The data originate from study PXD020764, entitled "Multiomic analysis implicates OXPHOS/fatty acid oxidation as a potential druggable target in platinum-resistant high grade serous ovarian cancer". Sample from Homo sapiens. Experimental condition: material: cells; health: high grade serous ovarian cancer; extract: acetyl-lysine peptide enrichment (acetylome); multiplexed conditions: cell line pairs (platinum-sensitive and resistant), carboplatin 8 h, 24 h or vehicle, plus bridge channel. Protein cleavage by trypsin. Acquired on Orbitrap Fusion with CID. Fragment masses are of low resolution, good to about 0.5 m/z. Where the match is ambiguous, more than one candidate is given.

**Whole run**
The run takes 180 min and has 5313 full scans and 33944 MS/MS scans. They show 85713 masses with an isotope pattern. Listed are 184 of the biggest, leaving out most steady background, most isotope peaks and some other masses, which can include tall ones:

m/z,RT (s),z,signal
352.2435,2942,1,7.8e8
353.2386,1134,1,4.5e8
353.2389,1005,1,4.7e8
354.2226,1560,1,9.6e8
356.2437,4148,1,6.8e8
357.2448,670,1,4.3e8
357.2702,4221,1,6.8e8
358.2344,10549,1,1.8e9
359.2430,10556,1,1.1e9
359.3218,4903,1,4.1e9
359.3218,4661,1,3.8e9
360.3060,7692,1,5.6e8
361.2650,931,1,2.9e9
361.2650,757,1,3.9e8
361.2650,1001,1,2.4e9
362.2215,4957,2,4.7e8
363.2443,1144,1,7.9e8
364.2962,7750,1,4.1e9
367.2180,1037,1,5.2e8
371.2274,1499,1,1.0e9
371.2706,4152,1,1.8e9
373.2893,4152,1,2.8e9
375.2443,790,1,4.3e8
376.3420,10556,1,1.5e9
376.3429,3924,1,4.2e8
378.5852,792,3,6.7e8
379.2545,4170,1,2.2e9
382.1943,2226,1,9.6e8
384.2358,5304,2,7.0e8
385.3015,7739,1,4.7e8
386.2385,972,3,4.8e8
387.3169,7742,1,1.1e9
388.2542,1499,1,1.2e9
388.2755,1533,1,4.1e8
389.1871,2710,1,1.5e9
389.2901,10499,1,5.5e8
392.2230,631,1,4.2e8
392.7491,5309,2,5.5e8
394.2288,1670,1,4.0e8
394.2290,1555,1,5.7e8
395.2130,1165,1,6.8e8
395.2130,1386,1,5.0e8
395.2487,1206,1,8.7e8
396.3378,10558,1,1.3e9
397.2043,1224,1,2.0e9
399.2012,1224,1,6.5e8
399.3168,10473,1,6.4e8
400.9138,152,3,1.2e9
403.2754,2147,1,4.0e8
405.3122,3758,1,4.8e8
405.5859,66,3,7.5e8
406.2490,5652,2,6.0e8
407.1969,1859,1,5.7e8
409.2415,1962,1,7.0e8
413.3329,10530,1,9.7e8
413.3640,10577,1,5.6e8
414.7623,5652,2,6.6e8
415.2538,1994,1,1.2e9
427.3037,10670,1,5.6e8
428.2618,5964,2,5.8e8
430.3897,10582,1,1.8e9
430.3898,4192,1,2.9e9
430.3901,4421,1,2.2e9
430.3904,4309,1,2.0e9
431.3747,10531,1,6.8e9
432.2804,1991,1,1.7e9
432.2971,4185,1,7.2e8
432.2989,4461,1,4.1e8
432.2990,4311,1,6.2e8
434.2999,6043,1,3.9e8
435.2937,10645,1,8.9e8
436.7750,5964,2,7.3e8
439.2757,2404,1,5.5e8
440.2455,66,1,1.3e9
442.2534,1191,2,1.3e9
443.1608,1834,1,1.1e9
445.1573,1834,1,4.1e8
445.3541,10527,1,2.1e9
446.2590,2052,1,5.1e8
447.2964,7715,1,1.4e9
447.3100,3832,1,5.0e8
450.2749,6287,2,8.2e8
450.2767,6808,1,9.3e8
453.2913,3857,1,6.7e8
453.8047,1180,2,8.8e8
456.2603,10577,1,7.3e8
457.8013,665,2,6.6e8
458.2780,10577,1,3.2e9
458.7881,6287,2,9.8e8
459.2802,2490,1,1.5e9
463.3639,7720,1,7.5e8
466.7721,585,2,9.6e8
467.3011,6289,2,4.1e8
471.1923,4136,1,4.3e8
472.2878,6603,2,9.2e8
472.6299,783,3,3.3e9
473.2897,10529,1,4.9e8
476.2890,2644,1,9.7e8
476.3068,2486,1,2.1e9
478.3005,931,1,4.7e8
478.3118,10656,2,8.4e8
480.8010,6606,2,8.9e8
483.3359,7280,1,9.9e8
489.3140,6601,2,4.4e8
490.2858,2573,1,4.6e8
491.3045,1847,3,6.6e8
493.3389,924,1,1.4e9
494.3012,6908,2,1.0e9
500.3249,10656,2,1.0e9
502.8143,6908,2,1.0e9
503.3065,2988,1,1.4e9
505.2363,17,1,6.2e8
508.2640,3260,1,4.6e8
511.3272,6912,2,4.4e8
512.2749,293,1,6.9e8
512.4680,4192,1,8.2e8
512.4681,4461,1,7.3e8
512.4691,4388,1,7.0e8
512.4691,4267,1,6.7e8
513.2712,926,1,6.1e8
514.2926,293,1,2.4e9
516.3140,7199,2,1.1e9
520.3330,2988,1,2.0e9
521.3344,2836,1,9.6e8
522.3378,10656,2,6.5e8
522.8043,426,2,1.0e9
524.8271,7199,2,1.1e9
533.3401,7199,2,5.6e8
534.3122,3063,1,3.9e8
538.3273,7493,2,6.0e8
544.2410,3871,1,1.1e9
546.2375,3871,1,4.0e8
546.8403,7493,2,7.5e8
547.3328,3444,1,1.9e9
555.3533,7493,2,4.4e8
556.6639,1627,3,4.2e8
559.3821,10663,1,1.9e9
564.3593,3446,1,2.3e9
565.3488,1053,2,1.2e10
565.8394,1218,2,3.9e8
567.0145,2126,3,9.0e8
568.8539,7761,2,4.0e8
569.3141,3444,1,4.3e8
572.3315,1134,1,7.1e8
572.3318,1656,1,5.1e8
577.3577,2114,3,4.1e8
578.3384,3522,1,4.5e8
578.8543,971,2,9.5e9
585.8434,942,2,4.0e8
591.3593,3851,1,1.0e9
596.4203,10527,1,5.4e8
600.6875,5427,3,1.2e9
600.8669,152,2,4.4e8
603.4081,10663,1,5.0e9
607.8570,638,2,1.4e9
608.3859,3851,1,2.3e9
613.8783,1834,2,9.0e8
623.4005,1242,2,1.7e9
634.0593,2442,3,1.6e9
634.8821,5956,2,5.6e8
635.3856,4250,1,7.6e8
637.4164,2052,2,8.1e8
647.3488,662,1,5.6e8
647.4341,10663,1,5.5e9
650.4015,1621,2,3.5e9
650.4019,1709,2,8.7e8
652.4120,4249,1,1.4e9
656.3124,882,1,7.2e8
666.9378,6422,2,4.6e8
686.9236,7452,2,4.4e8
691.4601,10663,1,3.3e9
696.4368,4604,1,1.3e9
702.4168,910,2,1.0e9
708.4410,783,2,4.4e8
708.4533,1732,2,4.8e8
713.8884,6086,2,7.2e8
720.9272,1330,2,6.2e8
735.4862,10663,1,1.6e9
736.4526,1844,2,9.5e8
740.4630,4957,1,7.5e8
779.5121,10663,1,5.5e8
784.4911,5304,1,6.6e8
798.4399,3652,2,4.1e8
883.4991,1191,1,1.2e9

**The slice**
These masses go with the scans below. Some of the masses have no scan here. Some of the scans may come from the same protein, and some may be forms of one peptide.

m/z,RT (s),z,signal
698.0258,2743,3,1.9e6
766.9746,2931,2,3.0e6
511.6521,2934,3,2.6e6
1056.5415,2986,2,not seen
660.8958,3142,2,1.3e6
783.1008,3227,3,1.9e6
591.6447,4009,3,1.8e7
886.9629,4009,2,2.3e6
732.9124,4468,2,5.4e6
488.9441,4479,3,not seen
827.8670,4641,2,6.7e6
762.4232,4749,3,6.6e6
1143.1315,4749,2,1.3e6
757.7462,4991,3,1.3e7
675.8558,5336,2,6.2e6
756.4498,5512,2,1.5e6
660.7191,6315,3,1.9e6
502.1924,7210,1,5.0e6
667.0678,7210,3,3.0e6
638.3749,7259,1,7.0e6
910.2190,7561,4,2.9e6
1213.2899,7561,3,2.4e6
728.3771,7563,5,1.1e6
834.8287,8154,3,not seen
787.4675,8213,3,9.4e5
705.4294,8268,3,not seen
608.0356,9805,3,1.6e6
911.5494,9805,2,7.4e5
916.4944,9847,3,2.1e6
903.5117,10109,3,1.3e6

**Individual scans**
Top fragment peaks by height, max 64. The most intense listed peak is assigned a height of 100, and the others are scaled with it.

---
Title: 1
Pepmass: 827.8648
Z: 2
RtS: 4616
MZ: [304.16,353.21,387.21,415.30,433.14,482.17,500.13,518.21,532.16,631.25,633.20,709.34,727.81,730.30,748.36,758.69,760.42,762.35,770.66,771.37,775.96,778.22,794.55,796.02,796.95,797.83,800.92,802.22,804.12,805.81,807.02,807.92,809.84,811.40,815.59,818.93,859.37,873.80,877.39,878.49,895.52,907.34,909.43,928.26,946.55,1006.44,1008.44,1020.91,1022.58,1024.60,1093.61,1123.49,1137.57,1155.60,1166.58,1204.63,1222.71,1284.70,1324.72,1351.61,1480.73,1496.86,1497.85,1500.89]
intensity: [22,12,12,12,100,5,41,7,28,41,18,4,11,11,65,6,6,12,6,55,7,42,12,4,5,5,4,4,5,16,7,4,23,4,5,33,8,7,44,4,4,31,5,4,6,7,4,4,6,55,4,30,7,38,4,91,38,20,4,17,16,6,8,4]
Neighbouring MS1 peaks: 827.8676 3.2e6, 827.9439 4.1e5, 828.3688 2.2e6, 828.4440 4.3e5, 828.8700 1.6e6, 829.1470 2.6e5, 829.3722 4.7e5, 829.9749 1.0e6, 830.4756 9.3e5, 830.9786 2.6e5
Assignment: (ac)-ASK(ac)EMFEDTVEER
Match confidence: 99%
Protein: Histone-binding protein RBBP7 (RBBP7, Q16576)
Fragment matches: 304.16 y2, 353.21 b3-H2O, 415.30 y3-H2O, 433.14 y3, 482.17 b4-H2O, 500.13 b4, 532.16 y4, 631.25 b5, 633.20 y5, 727.81 y11++, 730.30 y6-H2O, 748.36 y6, 760.42 b6-H2O, 762.35 y12-H2O++, 771.37 y12++, 778.22 b6, 818.93 precursor-H2O++, 859.37 y7-H2O, 877.39 y7, 878.49 y7 isotope, 907.34 b7, 1006.44 y8-H2O, 1022.58 b8, 1024.60 y8, 1123.49 b9, 1137.57 y9-H2O, 1155.60 y9, 1204.63 b10-H2O, 1222.71 b10, 1284.70 y10, 1351.61 b11, 1480.73 b12

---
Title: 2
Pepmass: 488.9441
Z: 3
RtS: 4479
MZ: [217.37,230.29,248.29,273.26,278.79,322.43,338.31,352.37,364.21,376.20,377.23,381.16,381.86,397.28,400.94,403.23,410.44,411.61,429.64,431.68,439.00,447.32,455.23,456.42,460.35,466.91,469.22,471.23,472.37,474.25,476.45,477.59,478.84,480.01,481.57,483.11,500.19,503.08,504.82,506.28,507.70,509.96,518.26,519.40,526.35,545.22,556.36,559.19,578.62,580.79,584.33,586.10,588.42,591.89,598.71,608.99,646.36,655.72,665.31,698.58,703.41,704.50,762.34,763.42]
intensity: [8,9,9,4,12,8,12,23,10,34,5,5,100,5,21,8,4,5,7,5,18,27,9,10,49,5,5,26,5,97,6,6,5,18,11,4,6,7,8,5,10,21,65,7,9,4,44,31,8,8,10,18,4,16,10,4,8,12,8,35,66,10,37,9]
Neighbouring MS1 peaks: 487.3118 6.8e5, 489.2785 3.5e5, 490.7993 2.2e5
Assignment: (tmt)-VGK(ac)FPFAANSR
Match confidence: 99%
Protein: Dihydrolipoyl dehydrogenase, mitochondrial (DLD, P09622)
Fragment matches: 278.79 b3++, 352.37 b4++, 376.20 y3, 377.23 y3 isotope, 381.86 y7++, 400.94 b5++, 447.32 y4, 455.23 y8++, 474.25 b6++, 509.96 b7++, 518.26 y5, 519.40 y5 isotope, 545.22 b8++, 556.36 b3, 665.31 y6, 703.41 b4, 704.50 b4 isotope, 762.34 y7, 763.42 y7 isotope

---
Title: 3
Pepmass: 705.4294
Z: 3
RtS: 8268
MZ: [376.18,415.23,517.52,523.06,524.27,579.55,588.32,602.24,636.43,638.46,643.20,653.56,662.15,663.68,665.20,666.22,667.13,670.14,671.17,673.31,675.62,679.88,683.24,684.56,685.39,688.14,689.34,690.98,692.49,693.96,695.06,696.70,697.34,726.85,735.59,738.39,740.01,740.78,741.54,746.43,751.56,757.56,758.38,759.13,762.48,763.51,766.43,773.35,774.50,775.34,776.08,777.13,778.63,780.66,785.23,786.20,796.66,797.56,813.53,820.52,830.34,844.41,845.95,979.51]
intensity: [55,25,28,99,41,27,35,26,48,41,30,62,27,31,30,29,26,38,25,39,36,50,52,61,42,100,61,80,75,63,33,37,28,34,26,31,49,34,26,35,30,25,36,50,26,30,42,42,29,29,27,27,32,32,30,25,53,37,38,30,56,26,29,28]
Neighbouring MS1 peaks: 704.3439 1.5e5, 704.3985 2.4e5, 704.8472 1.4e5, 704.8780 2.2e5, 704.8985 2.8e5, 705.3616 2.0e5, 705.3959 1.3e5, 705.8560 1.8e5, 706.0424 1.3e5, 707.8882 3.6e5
Assignment: (tmt)-STAVK(ac)ALTGGIAHLFK(tmt)
Match confidence: 99%
Protein: Dihydrolipoyl dehydrogenase, mitochondrial (DLD, P09622)
Fragment matches: 376.18 y1, 415.23 b6++, 523.06 y2, 579.55 b10++, 588.32 b4, 636.43 y3, 643.20 y10++, 740.01 b13++, 758.38 b5, 773.35 y4, 796.66 b14++, 813.53 y13++, 844.41 y5

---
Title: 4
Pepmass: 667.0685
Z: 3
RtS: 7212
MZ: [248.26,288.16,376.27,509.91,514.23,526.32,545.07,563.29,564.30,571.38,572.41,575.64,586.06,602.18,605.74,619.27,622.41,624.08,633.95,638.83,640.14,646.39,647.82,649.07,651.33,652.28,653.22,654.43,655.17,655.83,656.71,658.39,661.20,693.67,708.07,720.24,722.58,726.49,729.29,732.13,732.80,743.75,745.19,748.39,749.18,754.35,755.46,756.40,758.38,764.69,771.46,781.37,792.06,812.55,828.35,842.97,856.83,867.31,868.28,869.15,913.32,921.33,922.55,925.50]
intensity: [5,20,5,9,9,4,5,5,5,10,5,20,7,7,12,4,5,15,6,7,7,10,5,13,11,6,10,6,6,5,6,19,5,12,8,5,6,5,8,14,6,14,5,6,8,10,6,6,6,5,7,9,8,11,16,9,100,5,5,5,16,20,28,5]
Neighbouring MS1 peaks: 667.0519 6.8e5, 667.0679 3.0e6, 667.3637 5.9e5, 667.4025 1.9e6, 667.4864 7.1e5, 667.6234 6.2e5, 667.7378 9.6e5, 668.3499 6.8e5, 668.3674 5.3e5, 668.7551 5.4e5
Assignment: (tmt)-DLLLQLYLQRPELR
Match confidence: 99%
Protein: Integrator complex subunit 1 (INTS1, Q8N201)
Fragment matches: 288.16 y2, 514.23 y4, 571.38 b3, 572.41 b3 isotope, 658.39 y10++, 743.75 b10++, 771.46 y12++, 781.37 y6-NH3, 792.06 b11++, 812.55 b5, 828.35 y13++, 856.83 b12++, 913.32 b13++, 925.50 b6

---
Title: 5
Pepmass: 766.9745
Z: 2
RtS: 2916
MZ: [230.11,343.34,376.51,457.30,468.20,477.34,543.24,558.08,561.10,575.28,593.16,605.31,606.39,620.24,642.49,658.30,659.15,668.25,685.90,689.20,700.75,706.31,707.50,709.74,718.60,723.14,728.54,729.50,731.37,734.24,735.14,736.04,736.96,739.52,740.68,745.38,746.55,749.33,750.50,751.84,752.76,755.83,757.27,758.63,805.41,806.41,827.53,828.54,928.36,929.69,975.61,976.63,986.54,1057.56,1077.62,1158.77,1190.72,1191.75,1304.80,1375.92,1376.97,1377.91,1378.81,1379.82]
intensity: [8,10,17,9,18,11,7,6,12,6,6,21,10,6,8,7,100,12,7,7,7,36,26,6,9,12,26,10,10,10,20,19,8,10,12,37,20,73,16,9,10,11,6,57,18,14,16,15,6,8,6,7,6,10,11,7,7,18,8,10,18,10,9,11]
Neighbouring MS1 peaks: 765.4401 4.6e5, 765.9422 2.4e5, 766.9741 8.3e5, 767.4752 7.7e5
Assignment: (tmt)-LNTK(ac)VTGATK(tmt)
Match confidence: 99%
Protein: Dihydrolipoyl dehydrogenase, mitochondrial (DLD, P09622)
Fragment matches: 343.34 b1, 457.30 b2, 477.34 y2, 558.08 b3, 605.31 y4, 606.39 y4 isotope, 706.31 y5, 728.54 b4, 729.50 b4 isotope, 805.41 y6, 827.53 b5, 928.36 b6, 975.61 y7, 1190.72 y9

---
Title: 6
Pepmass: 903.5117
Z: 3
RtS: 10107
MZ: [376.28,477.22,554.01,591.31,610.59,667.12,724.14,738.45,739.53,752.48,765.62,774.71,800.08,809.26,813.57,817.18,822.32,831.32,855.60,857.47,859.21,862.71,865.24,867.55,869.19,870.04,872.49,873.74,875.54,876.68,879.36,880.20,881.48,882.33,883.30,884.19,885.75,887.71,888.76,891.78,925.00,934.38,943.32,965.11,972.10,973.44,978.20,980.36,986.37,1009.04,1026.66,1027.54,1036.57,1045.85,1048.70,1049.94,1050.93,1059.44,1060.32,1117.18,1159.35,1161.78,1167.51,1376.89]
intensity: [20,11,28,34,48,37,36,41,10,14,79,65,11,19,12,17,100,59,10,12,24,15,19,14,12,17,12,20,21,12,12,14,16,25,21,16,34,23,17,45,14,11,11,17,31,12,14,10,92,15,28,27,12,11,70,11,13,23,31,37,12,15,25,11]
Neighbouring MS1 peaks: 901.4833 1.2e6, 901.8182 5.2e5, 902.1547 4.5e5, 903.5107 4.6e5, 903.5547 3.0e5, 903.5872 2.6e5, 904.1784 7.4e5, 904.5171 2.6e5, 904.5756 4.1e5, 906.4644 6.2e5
Assignment: (tmt)-QLGSHSPVALLNTLFYFNTK(tmt)
Match confidence: 99%
Protein: Zinc finger MYM-type protein 2 (ZMYM2, Q9UBW7)
Fragment matches: 376.28 y1, 477.22 y2, 554.01 b9++, 591.31 y3, 610.59 b10++, 667.12 b11++, 724.14 b12++, 738.45 y4, 739.53 y4 isotope, 752.48 b5, 765.62 b13-H2O++, 774.71 b13++, 831.32 b14++, 986.37 b16++, 1048.70 y6, 1161.78 y7, 1376.89 y9

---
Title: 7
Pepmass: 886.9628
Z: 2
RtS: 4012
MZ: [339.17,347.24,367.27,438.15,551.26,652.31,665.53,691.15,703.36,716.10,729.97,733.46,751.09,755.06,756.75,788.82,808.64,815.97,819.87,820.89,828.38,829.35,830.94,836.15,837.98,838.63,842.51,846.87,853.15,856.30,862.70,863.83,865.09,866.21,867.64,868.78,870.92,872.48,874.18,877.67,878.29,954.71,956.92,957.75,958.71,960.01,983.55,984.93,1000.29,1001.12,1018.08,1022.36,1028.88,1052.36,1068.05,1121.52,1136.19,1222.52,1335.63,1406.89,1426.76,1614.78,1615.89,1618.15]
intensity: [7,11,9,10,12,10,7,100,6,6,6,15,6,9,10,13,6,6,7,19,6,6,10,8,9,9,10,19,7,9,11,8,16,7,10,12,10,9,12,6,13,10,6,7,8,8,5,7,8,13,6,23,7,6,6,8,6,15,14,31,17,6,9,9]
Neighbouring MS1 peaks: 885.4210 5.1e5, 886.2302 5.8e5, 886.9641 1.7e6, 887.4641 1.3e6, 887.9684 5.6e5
Assignment: (tmt)-HALTVSYFYDATR
Match confidence: 99%
Protein: Homer protein homolog 3 (HOMER3, Q9NSC5)
Fragment matches: 339.17 a1, 347.24 y3, 367.27 b1, 438.15 b2, 551.26 b3, 652.31 b4, 733.46 b5-H2O, 983.55 b7-H2O, 1022.36 y8, 1121.52 y9, 1222.52 y10, 1335.63 y11, 1426.76 b10

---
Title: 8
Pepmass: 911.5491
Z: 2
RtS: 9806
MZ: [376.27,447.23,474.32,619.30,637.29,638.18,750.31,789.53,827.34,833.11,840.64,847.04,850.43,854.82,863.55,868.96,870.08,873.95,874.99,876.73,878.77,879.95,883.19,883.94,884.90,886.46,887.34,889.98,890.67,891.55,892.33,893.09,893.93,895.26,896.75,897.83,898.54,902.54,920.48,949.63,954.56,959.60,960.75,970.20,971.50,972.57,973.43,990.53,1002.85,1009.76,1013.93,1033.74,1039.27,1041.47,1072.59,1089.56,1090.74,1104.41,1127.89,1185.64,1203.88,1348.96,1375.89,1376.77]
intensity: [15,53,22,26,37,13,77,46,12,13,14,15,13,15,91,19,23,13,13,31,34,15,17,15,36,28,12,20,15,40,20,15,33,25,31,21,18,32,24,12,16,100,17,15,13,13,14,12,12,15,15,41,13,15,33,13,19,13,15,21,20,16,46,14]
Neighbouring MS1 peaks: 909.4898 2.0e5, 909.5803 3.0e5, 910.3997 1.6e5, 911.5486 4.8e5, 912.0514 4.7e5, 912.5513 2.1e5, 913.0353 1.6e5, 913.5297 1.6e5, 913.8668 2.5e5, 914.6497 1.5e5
Assignment: (tmt)-MLYLIGLGLGDAK(tmt)
Match confidence: 99%
Protein: Diphthine methyl ester synthase (DPH5, Q9H2P9)
Fragment matches: 376.27 y1, 447.23 y2, 474.32 b2, 619.30 y4 or b3-H2O, 637.29 b3, 638.18 b3 isotope, 750.31 b4, 789.53 y6, 863.55 b5, 920.48 b6, 959.60 y8, 960.75 y8 isotope, 1033.74 b7, 1072.59 y9, 1090.74 b8, 1185.64 y10, 1203.88 b9, 1348.96 y11, 1375.89 b11, 1376.77 b11 isotope

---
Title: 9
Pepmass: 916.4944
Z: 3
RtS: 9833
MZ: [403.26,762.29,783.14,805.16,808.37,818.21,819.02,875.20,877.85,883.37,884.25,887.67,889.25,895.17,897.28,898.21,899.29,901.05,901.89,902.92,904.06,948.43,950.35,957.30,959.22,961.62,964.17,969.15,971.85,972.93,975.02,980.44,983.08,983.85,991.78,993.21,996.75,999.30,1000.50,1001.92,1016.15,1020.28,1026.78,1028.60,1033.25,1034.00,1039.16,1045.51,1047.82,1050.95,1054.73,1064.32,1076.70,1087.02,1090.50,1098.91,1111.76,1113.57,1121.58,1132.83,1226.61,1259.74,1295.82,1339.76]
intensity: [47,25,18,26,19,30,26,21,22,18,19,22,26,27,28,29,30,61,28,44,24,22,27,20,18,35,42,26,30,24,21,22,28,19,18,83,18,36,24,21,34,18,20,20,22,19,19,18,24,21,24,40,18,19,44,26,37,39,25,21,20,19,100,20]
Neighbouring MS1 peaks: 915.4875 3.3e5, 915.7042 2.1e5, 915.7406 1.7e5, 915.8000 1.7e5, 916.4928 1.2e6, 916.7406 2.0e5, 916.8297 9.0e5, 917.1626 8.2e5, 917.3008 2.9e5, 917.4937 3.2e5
Assignment: (tmt)-NYFENTDILIYVIDSADRK(tmt)
Match confidence: 99%
Protein: ADP-ribosylation factor-like protein 3 (ARL3, P36405)
Fragment matches: 403.26 y5++, 808.37 b11++, 818.21 y12++, 971.85 b14++, 980.44 b6-H2O, 983.08 y15++, 1047.82 y16++, 1050.95 b16++, 1113.57 b7, 1121.58 y17++, 1132.83 y8, 1226.61 b8, 1295.82 y9, 1339.76 b9

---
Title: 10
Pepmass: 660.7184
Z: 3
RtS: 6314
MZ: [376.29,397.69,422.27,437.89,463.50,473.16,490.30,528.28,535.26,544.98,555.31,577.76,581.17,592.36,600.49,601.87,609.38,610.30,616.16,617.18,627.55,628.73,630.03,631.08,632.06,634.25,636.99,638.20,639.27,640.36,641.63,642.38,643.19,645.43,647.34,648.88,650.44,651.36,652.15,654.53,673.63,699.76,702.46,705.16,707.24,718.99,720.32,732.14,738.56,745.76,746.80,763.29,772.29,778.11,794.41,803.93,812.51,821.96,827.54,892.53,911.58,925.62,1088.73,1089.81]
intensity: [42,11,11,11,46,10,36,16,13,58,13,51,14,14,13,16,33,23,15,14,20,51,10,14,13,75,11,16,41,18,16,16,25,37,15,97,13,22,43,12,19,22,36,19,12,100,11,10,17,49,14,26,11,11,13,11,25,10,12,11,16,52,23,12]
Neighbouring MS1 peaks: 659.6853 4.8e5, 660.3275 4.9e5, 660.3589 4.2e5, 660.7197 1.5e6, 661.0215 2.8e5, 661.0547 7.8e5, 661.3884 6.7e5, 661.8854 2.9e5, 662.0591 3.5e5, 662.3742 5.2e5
Assignment: (tmt)-LVLSK(ac)LYEEGSNK(tmt)
Match confidence: 99%
Protein: Proteasome subunit alpha type-3 (PSMA3, P25788)
Fragment matches: 376.29 y1, 463.50 b6++, 490.30 y2, 528.28 y7++, 544.98 b7++, 555.31 b3, 600.49 b8-H2O++, 609.38 b8++, 634.25 y4, 642.38 b4, 702.46 b10++, 745.76 b11++, 763.29 y5, 812.51 b5, 892.53 y6, 925.62 b6, 1088.73 b7, 1089.81 b7 isotope

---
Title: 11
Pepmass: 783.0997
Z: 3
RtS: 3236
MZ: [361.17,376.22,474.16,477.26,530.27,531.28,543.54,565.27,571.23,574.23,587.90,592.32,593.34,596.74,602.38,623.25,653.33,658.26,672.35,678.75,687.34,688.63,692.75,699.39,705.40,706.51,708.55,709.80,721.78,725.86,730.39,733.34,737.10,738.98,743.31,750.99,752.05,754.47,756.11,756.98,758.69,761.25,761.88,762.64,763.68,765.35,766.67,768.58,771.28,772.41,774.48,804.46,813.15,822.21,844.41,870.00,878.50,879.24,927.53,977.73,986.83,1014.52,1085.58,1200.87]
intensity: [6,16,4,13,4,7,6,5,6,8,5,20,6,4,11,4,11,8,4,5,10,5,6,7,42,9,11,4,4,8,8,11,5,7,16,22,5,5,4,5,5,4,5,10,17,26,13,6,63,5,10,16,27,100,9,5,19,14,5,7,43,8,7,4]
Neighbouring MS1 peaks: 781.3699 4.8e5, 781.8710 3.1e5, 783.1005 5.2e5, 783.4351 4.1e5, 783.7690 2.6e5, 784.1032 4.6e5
Assignment: (tmt)-NQVTATK(ac)ADGGTQVIDTK(tmt)
Match confidence: 99%
Protein: Dihydrolipoyl dehydrogenase, mitochondrial (DLD, P09622)
Fragment matches: 376.22 y1, 477.26 y2, 571.23 b3, 592.32 y3, 593.34 y3 isotope, 672.35 b4, 687.34 y4-H2O, 705.40 y4, 706.51 y4 isotope, 708.55 b12++, 743.31 b5, 804.46 y5, 822.21 b14++, 844.41 b6, 878.50 b15++, 986.83 b17++, 1014.52 b7, 1085.58 b8

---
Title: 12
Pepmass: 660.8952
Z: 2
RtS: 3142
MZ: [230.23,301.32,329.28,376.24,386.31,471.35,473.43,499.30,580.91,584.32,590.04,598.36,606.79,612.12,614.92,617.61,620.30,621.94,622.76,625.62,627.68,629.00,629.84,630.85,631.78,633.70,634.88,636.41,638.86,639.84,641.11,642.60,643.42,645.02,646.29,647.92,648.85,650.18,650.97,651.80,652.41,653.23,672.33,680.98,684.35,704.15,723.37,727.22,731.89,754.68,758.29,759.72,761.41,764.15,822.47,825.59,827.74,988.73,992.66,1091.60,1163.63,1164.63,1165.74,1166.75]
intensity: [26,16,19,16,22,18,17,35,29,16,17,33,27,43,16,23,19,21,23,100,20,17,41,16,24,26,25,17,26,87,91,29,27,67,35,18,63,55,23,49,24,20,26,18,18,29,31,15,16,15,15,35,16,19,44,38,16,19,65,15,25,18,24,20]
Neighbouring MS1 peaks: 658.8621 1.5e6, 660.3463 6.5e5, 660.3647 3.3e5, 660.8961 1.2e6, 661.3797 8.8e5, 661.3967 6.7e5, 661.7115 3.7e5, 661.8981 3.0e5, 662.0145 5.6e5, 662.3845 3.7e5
Assignment: (tmt)-VGIVGK(ac)YGTR
Match confidence: 98%
Protein: Large ribosomal subunit protein eL43 (RPL37A, P61513)
Fragment matches: 301.32 a1, 329.28 b1, 386.31 b2, 471.35 a3, 499.30 b3, 598.36 b4, 651.80 precursor-H2O++, 723.37 y6, 822.47 y7, 825.59 b6, 988.73 b7, 992.66 y9

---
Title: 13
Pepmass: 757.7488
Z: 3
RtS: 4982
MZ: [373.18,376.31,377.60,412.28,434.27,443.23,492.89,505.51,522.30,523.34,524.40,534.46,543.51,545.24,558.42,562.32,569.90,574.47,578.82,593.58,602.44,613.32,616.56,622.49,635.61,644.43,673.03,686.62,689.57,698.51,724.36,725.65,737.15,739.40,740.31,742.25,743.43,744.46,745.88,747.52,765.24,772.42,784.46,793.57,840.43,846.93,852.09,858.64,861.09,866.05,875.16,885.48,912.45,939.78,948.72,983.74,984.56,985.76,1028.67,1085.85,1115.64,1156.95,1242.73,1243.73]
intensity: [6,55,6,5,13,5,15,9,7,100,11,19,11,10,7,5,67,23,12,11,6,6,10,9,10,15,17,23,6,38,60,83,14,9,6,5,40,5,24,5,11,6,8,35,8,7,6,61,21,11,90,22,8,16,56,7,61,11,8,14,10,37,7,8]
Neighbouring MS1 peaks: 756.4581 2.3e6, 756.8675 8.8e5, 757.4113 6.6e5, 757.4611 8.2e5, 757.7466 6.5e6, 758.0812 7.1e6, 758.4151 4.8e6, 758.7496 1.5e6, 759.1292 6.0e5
Assignment: (tmt)-SEQPTLVTASK(ac)DGYFK(tmt)
Match confidence: 99%
Protein: WD repeat-containing protein 75 (WDR75, Q8IWA0)
Fragment matches: 376.31 y1, 505.51 y2-H2O, 523.34 y2, 524.40 y2 isotope, 534.46 b8-H2O++ or y12+++, 543.51 b8++, 558.42 y7++, 569.90 b9-H2O++, 574.47 b3, 578.82 b9++, 622.49 b10++, 635.61 y9-H2O++, 644.43 y9++, 686.62 y3, 698.51 b11-H2O++, 725.65 y4-H2O, 743.43 y4, 744.46 y4 isotope, 765.24 b12++, 772.42 b5, 784.46 b13-H2O++, 793.57 b13++, 858.64 y5, 866.05 b14-H2O++, 875.16 b14++, 885.48 b6, 939.78 b15-H2O++, 948.72 b15++, 984.56 b7, 985.76 b7 isotope, 1028.67 y6, 1085.85 b8, 1115.64 y7, 1156.95 b9, 1243.73 b10

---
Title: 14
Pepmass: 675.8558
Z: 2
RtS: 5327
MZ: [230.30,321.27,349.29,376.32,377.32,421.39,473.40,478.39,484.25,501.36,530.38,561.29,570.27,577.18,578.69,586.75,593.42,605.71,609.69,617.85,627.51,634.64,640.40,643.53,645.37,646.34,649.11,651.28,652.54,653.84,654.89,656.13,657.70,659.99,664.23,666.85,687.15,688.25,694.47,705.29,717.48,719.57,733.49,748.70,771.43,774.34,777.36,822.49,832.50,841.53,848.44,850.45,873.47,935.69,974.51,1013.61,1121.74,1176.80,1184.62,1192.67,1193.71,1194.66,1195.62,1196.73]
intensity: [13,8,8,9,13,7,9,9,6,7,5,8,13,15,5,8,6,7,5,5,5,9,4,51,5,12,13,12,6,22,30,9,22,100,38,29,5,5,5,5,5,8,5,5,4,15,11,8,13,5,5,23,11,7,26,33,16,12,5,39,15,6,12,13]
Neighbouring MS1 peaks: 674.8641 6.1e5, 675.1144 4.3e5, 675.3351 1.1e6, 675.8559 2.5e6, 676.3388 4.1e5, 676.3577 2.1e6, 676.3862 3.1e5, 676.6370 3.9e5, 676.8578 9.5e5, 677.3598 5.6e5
Assignment: (tmt)-FTVSWYYR
Match confidence: 99%
Protein: Prostaglandin F2 receptor negative regulator (PTGFRN, Q9P2B2)
Fragment matches: 321.27 y2-NH3, 349.29 a1, 377.32 b1, 478.39 b2, 484.25 y3-NH3, 501.36 y3, 577.18 b3, 646.34 b4-H2O, 664.23 b4, 666.85 precursor-H2O++, 687.15 y4, 774.34 y5, 822.49 a5, 832.50 b5-H2O, 850.45 b5, 873.47 y6, 974.51 y7, 1013.61 b6, 1176.80 b7

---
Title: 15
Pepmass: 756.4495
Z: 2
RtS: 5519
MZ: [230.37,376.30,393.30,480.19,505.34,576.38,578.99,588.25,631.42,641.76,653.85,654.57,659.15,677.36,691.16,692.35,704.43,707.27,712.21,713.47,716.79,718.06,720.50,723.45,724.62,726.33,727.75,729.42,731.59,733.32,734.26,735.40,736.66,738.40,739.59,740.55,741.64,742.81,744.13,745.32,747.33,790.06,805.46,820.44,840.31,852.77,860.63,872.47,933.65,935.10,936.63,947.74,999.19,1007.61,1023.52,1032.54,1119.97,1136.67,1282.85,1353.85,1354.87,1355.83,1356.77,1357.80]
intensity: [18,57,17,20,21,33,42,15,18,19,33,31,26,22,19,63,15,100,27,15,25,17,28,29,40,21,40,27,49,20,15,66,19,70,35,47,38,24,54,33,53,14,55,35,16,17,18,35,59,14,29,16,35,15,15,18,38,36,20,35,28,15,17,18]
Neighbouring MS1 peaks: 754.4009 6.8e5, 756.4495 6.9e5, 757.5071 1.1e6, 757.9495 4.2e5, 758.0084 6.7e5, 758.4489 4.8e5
Assignment: (tmt)-YSVLIMAEK(tmt)
Match confidence: 99%
Protein: Prostaglandin F2 receptor negative regulator (PTGFRN, Q9P2B2)
Fragment matches: 376.30 y1, 393.30 b1, 480.19 b2, 505.34 y2, 576.38 y3, 692.35 b4, 707.27 y4, 747.33 precursor-H2O++, 805.46 b5, 820.44 y5, 933.65 y6, 936.63 b6, 1007.61 b7, 1032.54 y7, 1136.67 b8

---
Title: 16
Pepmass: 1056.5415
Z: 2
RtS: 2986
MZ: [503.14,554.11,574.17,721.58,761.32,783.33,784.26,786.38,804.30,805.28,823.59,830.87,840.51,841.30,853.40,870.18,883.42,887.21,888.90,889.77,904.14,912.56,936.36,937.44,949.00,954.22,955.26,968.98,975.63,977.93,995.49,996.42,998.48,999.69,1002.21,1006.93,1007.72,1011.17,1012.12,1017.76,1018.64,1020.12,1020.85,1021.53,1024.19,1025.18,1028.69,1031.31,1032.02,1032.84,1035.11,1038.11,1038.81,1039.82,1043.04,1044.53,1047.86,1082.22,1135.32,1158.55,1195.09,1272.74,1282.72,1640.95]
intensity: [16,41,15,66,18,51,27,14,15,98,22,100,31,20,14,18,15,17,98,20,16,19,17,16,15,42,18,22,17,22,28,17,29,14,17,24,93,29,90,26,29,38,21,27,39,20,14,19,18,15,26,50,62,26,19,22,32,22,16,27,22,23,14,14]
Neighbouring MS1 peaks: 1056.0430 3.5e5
Assignment: (tmt)-IEC(cam)EIK(ac)INHEGEVNR selected as M+1
Match confidence: 45%
Protein: Histone-binding protein RBBP7 (RBBP7, Q16576), if the peptide is right
Fragment matches: 574.17 y5, 761.32 b4, 840.51 y7, 936.36 y8-H2O, 954.22 y8, 955.26 y8 isotope, 1044.53 b6, 1047.86 precursor-NH3++

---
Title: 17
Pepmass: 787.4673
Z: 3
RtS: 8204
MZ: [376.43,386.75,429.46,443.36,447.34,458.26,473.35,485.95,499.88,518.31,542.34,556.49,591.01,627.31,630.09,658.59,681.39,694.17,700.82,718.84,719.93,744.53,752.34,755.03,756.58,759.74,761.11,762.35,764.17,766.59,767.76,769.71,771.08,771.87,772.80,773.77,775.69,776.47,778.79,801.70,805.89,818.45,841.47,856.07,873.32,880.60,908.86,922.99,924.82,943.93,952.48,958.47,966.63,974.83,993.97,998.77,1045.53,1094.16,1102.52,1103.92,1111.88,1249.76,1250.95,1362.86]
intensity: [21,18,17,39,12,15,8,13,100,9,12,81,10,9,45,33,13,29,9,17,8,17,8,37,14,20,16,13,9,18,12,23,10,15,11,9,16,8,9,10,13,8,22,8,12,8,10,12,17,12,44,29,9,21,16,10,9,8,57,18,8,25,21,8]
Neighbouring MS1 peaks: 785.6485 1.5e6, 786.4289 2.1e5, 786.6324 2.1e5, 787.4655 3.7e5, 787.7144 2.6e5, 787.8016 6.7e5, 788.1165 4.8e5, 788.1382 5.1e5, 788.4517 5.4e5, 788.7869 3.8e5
Assignment: (tmt)-K(tmt)GQLLIFGATNWDLIGR
Match confidence: 99%
Protein: Protein RCC2 (RCC2, Q9P258)
Fragment matches: 443.36 b4++, 499.88 b5++, 556.49 b6++ or y5-NH3, 630.09 b7++, 658.59 b8++, 694.17 b9++, 744.53 b10++ or a3, 759.74 y6, 801.70 b11++, 952.48 b13++, 974.83 y8, 998.77 b5, 1045.53 y9, 1102.52 y10, 1111.88 b6, 1249.76 y11, 1250.95 y11 isotope, 1362.86 y12

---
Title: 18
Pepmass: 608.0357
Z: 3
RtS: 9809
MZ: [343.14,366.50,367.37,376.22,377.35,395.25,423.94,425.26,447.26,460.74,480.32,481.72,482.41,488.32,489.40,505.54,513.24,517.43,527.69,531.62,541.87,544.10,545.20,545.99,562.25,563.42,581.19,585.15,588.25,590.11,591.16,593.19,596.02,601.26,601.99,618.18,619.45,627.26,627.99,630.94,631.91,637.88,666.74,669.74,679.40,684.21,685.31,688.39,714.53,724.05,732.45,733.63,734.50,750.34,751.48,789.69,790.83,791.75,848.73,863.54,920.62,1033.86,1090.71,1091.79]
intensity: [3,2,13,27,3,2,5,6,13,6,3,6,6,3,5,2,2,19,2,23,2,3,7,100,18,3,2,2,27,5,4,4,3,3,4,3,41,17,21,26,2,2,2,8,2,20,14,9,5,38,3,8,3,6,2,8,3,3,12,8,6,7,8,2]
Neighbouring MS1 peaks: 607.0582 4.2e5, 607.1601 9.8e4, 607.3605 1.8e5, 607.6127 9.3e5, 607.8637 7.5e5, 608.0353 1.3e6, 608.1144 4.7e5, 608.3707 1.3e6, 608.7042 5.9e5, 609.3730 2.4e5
Same neutral mass as scan 8, in a different charge state and at about the same time. Recurring here: scan 8's b4, b5, b6, b8, y1, y2 and y6.
Assignment: (tmt)-MLYLIGLGLGDAK(tmt)
Match confidence: 99%
Protein: Diphthine methyl ester synthase (DPH5, Q9H2P9)
Fragment matches: 376.22 y1, 377.35 y1 isotope, 395.25 y6++, 447.26 y2, 480.32 y8++, 517.43 b7++, 545.99 b8++, 562.25 y3, 563.42 y3 isotope, 619.45 y4, 630.94 b10++, 688.39 b11++, 714.53 y5-H2O, 724.05 b12++, 750.34 b4, 751.48 b4 isotope, 789.69 y6, 790.83 y6 isotope, 863.54 b5, 920.62 b6, 1090.71 b8, 1091.79 b8 isotope

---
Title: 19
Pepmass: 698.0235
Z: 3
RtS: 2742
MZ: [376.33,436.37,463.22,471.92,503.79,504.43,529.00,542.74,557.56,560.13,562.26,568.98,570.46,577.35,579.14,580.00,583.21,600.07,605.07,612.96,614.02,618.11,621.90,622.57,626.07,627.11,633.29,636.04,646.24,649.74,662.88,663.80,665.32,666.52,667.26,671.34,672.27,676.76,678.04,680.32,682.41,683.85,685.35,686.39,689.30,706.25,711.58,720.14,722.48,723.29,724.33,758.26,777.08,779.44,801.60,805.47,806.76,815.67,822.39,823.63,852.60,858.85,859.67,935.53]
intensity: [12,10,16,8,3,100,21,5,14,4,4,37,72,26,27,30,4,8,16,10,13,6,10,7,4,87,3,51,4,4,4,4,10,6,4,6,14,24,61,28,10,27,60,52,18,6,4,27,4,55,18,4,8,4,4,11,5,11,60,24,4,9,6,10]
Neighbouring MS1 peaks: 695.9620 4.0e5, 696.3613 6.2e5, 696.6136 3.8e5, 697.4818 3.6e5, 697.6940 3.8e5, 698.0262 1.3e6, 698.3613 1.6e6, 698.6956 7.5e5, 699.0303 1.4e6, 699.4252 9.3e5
Assignment: none found

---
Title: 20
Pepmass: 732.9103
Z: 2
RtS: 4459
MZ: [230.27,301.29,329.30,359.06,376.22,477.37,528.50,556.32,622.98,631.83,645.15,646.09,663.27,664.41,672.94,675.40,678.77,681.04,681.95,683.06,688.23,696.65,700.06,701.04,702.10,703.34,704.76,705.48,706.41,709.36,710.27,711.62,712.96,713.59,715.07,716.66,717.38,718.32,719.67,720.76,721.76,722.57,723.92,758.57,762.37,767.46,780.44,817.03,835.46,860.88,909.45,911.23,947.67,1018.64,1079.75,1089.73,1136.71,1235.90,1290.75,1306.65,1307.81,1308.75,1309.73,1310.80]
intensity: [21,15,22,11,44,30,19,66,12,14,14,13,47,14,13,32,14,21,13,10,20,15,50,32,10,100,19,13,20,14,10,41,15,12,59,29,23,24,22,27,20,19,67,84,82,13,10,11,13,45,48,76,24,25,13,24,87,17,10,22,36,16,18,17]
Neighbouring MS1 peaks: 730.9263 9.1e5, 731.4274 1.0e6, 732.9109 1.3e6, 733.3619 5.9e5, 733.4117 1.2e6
The same neutral mass as scan 2, in a different charge state and at about the same time. Recurring here: that scan's b3, b4, y3 and y7.
Assignment: (tmt)-VGK(ac)FPFAANSR
Match confidence: 99%
Protein: Dihydrolipoyl dehydrogenase, mitochondrial (DLD, P09622)
Fragment matches: 301.29 a1, 329.30 b1, 376.22 y3, 528.50 a3, 556.32 b3, 675.40 a4, 703.34 b4, 723.92 precursor-H2O++, 762.37 y7, 909.45 y8, 947.67 b6, 1018.64 b7, 1079.75 y9, 1089.73 b8, 1136.71 y10, 1290.75 b10

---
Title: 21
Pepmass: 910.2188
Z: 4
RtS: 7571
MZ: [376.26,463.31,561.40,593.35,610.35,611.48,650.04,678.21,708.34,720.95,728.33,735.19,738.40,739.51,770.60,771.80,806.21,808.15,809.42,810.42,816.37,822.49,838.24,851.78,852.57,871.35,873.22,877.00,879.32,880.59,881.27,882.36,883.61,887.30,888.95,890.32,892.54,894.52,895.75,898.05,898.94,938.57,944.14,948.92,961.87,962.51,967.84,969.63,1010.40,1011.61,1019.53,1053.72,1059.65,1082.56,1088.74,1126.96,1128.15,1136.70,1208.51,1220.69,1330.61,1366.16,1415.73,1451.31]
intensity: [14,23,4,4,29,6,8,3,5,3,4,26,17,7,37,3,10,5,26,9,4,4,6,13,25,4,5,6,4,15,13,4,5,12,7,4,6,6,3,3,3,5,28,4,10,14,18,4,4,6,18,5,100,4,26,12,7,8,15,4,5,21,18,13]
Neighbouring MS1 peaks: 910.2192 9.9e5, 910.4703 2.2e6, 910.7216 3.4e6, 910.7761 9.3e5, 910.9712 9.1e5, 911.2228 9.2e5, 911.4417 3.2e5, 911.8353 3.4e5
Assignment: (tmt)-LLAETHYQLGLAYGYNSQYDEAVAQFSK(tmt)
Match confidence: 99%
Protein: Nuclear autoantigenic sperm protein (NASP, P49321)
Fragment matches: 376.26 y1, 463.31 y2, 610.35 y3, 611.48 y3 isotope, 650.04 b9++, 735.19 b11++, 738.40 y4, 770.60 b12++, 809.42 y5, 810.42 y5 isotope, 880.59 b14++, 894.52 b6, 961.87 b15++, 1019.53 b16++, 1126.96 b18++, 1208.51 b19++, 1366.16 b22++

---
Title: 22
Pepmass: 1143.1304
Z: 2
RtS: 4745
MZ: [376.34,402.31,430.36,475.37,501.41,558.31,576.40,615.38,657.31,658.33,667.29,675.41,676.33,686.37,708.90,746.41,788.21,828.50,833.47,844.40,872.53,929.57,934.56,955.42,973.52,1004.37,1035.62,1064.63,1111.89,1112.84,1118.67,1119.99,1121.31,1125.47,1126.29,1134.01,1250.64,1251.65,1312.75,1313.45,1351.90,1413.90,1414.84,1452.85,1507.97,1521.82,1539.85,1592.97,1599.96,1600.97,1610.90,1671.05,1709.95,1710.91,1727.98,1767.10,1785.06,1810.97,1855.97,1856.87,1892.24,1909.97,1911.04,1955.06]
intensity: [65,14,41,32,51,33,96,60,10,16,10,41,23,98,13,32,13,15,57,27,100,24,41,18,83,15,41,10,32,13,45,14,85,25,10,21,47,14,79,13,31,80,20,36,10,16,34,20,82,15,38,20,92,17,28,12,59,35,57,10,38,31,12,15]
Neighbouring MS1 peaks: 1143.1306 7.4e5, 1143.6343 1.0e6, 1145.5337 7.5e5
Assignment: (tmt)-TVAGGAWTYNTTSAVTVK(tmt)
Match confidence: 99%
Protein: Large ribosomal subunit protein eL43 (RPL37A, P61513)
Fragment matches: 376.34 y1, 402.31 a2, 430.36 b2, 475.37 y2, 501.41 b3, 558.31 b4, 576.40 y3, 615.38 b5, 658.33 a6 or y4-NH3, 675.41 y4, 676.33 y4 isotope, 686.37 b6, 746.41 y5, 833.47 y6, 872.53 b7, 934.56 y7, 955.42 b8-H2O, 973.52 b8, 1035.62 y8, 1134.01 precursor-H2O++, 1250.64 b10, 1251.65 b10 isotope, 1312.75 y10, 1413.90 y11, 1414.84 y11 isotope, 1452.85 b12, 1521.82 b13-H2O, 1539.85 b13, 1592.97 b14-H2O, 1599.96 y12, 1600.97 y12 isotope, 1610.90 b14, 1671.05 y13, 1709.95 b15, 1727.98 y14, 1785.06 y15, 1810.97 b16, 1855.97 y16, 1856.87 y16 isotope, 1909.97 b17, 1911.04 b17 isotope, 1955.06 y17

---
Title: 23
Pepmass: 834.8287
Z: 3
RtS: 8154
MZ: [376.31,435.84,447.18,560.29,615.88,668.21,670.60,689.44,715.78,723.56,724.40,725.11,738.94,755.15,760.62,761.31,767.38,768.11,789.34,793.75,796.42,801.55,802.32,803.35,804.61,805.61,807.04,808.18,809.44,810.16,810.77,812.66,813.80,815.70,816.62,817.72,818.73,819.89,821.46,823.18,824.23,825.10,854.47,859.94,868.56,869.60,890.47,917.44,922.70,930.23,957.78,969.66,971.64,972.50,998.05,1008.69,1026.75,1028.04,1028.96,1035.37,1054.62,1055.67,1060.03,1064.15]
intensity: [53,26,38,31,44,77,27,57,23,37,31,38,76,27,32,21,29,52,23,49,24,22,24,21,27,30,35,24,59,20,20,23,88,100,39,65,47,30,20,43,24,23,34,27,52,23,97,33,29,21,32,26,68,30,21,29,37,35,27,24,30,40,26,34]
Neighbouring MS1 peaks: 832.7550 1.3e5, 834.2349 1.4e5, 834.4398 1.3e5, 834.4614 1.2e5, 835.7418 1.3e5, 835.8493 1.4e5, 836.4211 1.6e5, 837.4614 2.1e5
Assignment: (tmt)-AK(tmt)PDSTLYLSLMYLAK(tmt) selected as M+1
Match confidence: 99%
Protein: Integrator complex subunit 1 (INTS1, Q8N201)
Fragment matches: 376.31 y1, 435.84 b4++, 447.18 y2, 560.29 y3, 668.21 b8++, 723.56 y4, 768.11 b10++, 854.47 y5, 890.47 b12++, 922.70 y14++, 957.78 b5, 971.64 b13++, 1028.04 b14++, 1054.62 y7

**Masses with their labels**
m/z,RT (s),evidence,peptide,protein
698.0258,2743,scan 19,unknown,-
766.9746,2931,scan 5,(tmt)-LNTK(ac)VTGATK(tmt),DLD
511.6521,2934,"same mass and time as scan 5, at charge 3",(tmt)-LNTK(ac)VTGATK(tmt),DLD
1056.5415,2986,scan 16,(tmt)-IEC(cam)EIK(ac)INHEGEVNR selected as M+1 (only a guess),"RBBP7, if the peptide is right"
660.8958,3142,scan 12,(tmt)-VGIVGK(ac)YGTR,RPL37A
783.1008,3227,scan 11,(tmt)-NQVTATK(ac)ADGGTQVIDTK(tmt),DLD
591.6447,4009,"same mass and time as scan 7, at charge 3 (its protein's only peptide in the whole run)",(tmt)-HALTVSYFYDATR,HOMER3 (rests on one peptide)
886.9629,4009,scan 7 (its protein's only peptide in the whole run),(tmt)-HALTVSYFYDATR,HOMER3 (rests on one peptide)
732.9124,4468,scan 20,(tmt)-VGK(ac)FPFAANSR,DLD
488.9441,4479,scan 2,(tmt)-VGK(ac)FPFAANSR,DLD
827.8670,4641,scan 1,(ac)-ASK(ac)EMFEDTVEER,RBBP7
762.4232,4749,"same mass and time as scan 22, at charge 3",(tmt)-TVAGGAWTYNTTSAVTVK(tmt),RPL37A
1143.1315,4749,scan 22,(tmt)-TVAGGAWTYNTTSAVTVK(tmt),RPL37A
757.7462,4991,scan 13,(tmt)-SEQPTLVTASK(ac)DGYFK(tmt),WDR75
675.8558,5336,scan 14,(tmt)-FTVSWYYR,PTGFRN
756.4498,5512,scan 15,(tmt)-YSVLIMAEK(tmt),PTGFRN
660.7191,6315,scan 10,(tmt)-LVLSK(ac)LYEEGSNK(tmt),PSMA3
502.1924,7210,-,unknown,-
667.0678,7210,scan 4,(tmt)-DLLLQLYLQRPELR,INTS1
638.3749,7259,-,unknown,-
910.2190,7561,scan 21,(tmt)-LLAETHYQLGLAYGYNSQYDEAVAQFSK(tmt),NASP
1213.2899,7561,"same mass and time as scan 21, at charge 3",(tmt)-LLAETHYQLGLAYGYNSQYDEAVAQFSK(tmt),NASP
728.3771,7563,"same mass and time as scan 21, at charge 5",(tmt)-LLAETHYQLGLAYGYNSQYDEAVAQFSK(tmt),NASP
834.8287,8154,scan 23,(tmt)-AK(tmt)PDSTLYLSLMYLAK(tmt) selected as M+1,INTS1
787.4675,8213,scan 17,(tmt)-K(tmt)GQLLIFGATNWDLIGR,RCC2
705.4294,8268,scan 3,(tmt)-STAVK(ac)ALTGGIAHLFK(tmt),DLD
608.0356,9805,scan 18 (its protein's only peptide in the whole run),(tmt)-MLYLIGLGLGDAK(tmt),DPH5 (rests on one peptide)
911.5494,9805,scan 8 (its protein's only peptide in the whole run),(tmt)-MLYLIGLGLGDAK(tmt),DPH5 (rests on one peptide)
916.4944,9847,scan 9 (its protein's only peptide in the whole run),(tmt)-NYFENTDILIYVIDSADRK(tmt),ARL3 (rests on one peptide)
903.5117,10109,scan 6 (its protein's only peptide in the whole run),(tmt)-QLGSHSPVALLNTLFYFNTK(tmt),ZMYM2 (rests on one peptide)

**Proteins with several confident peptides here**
- Scans 2, 3, 5, 11 and 20: 4 peptides of Dihydrolipoyl dehydrogenase, mitochondrial (DLD, P09622). These scans cover residues 128-143, 160-177, 274-283 and 418-428 of its 509 residues.
- Scans 4 and 23: 2 peptides of Integrator complex subunit 1 (INTS1, Q8N201). These scans cover residues 154-169 and 1801-1814 of its 2190 residues.
- Scans 12 and 22: 2 peptides of Large ribosomal subunit protein eL43 (RPL37A, P61513). These scans cover residues 8-17 and 63-80 of its 92 residues.
- Scans 14 and 15: 2 peptides of Prostaglandin F2 receptor negative regulator (PTGFRN, Q9P2B2). These scans cover residues 443-450 and 583-591 of its 879 residues.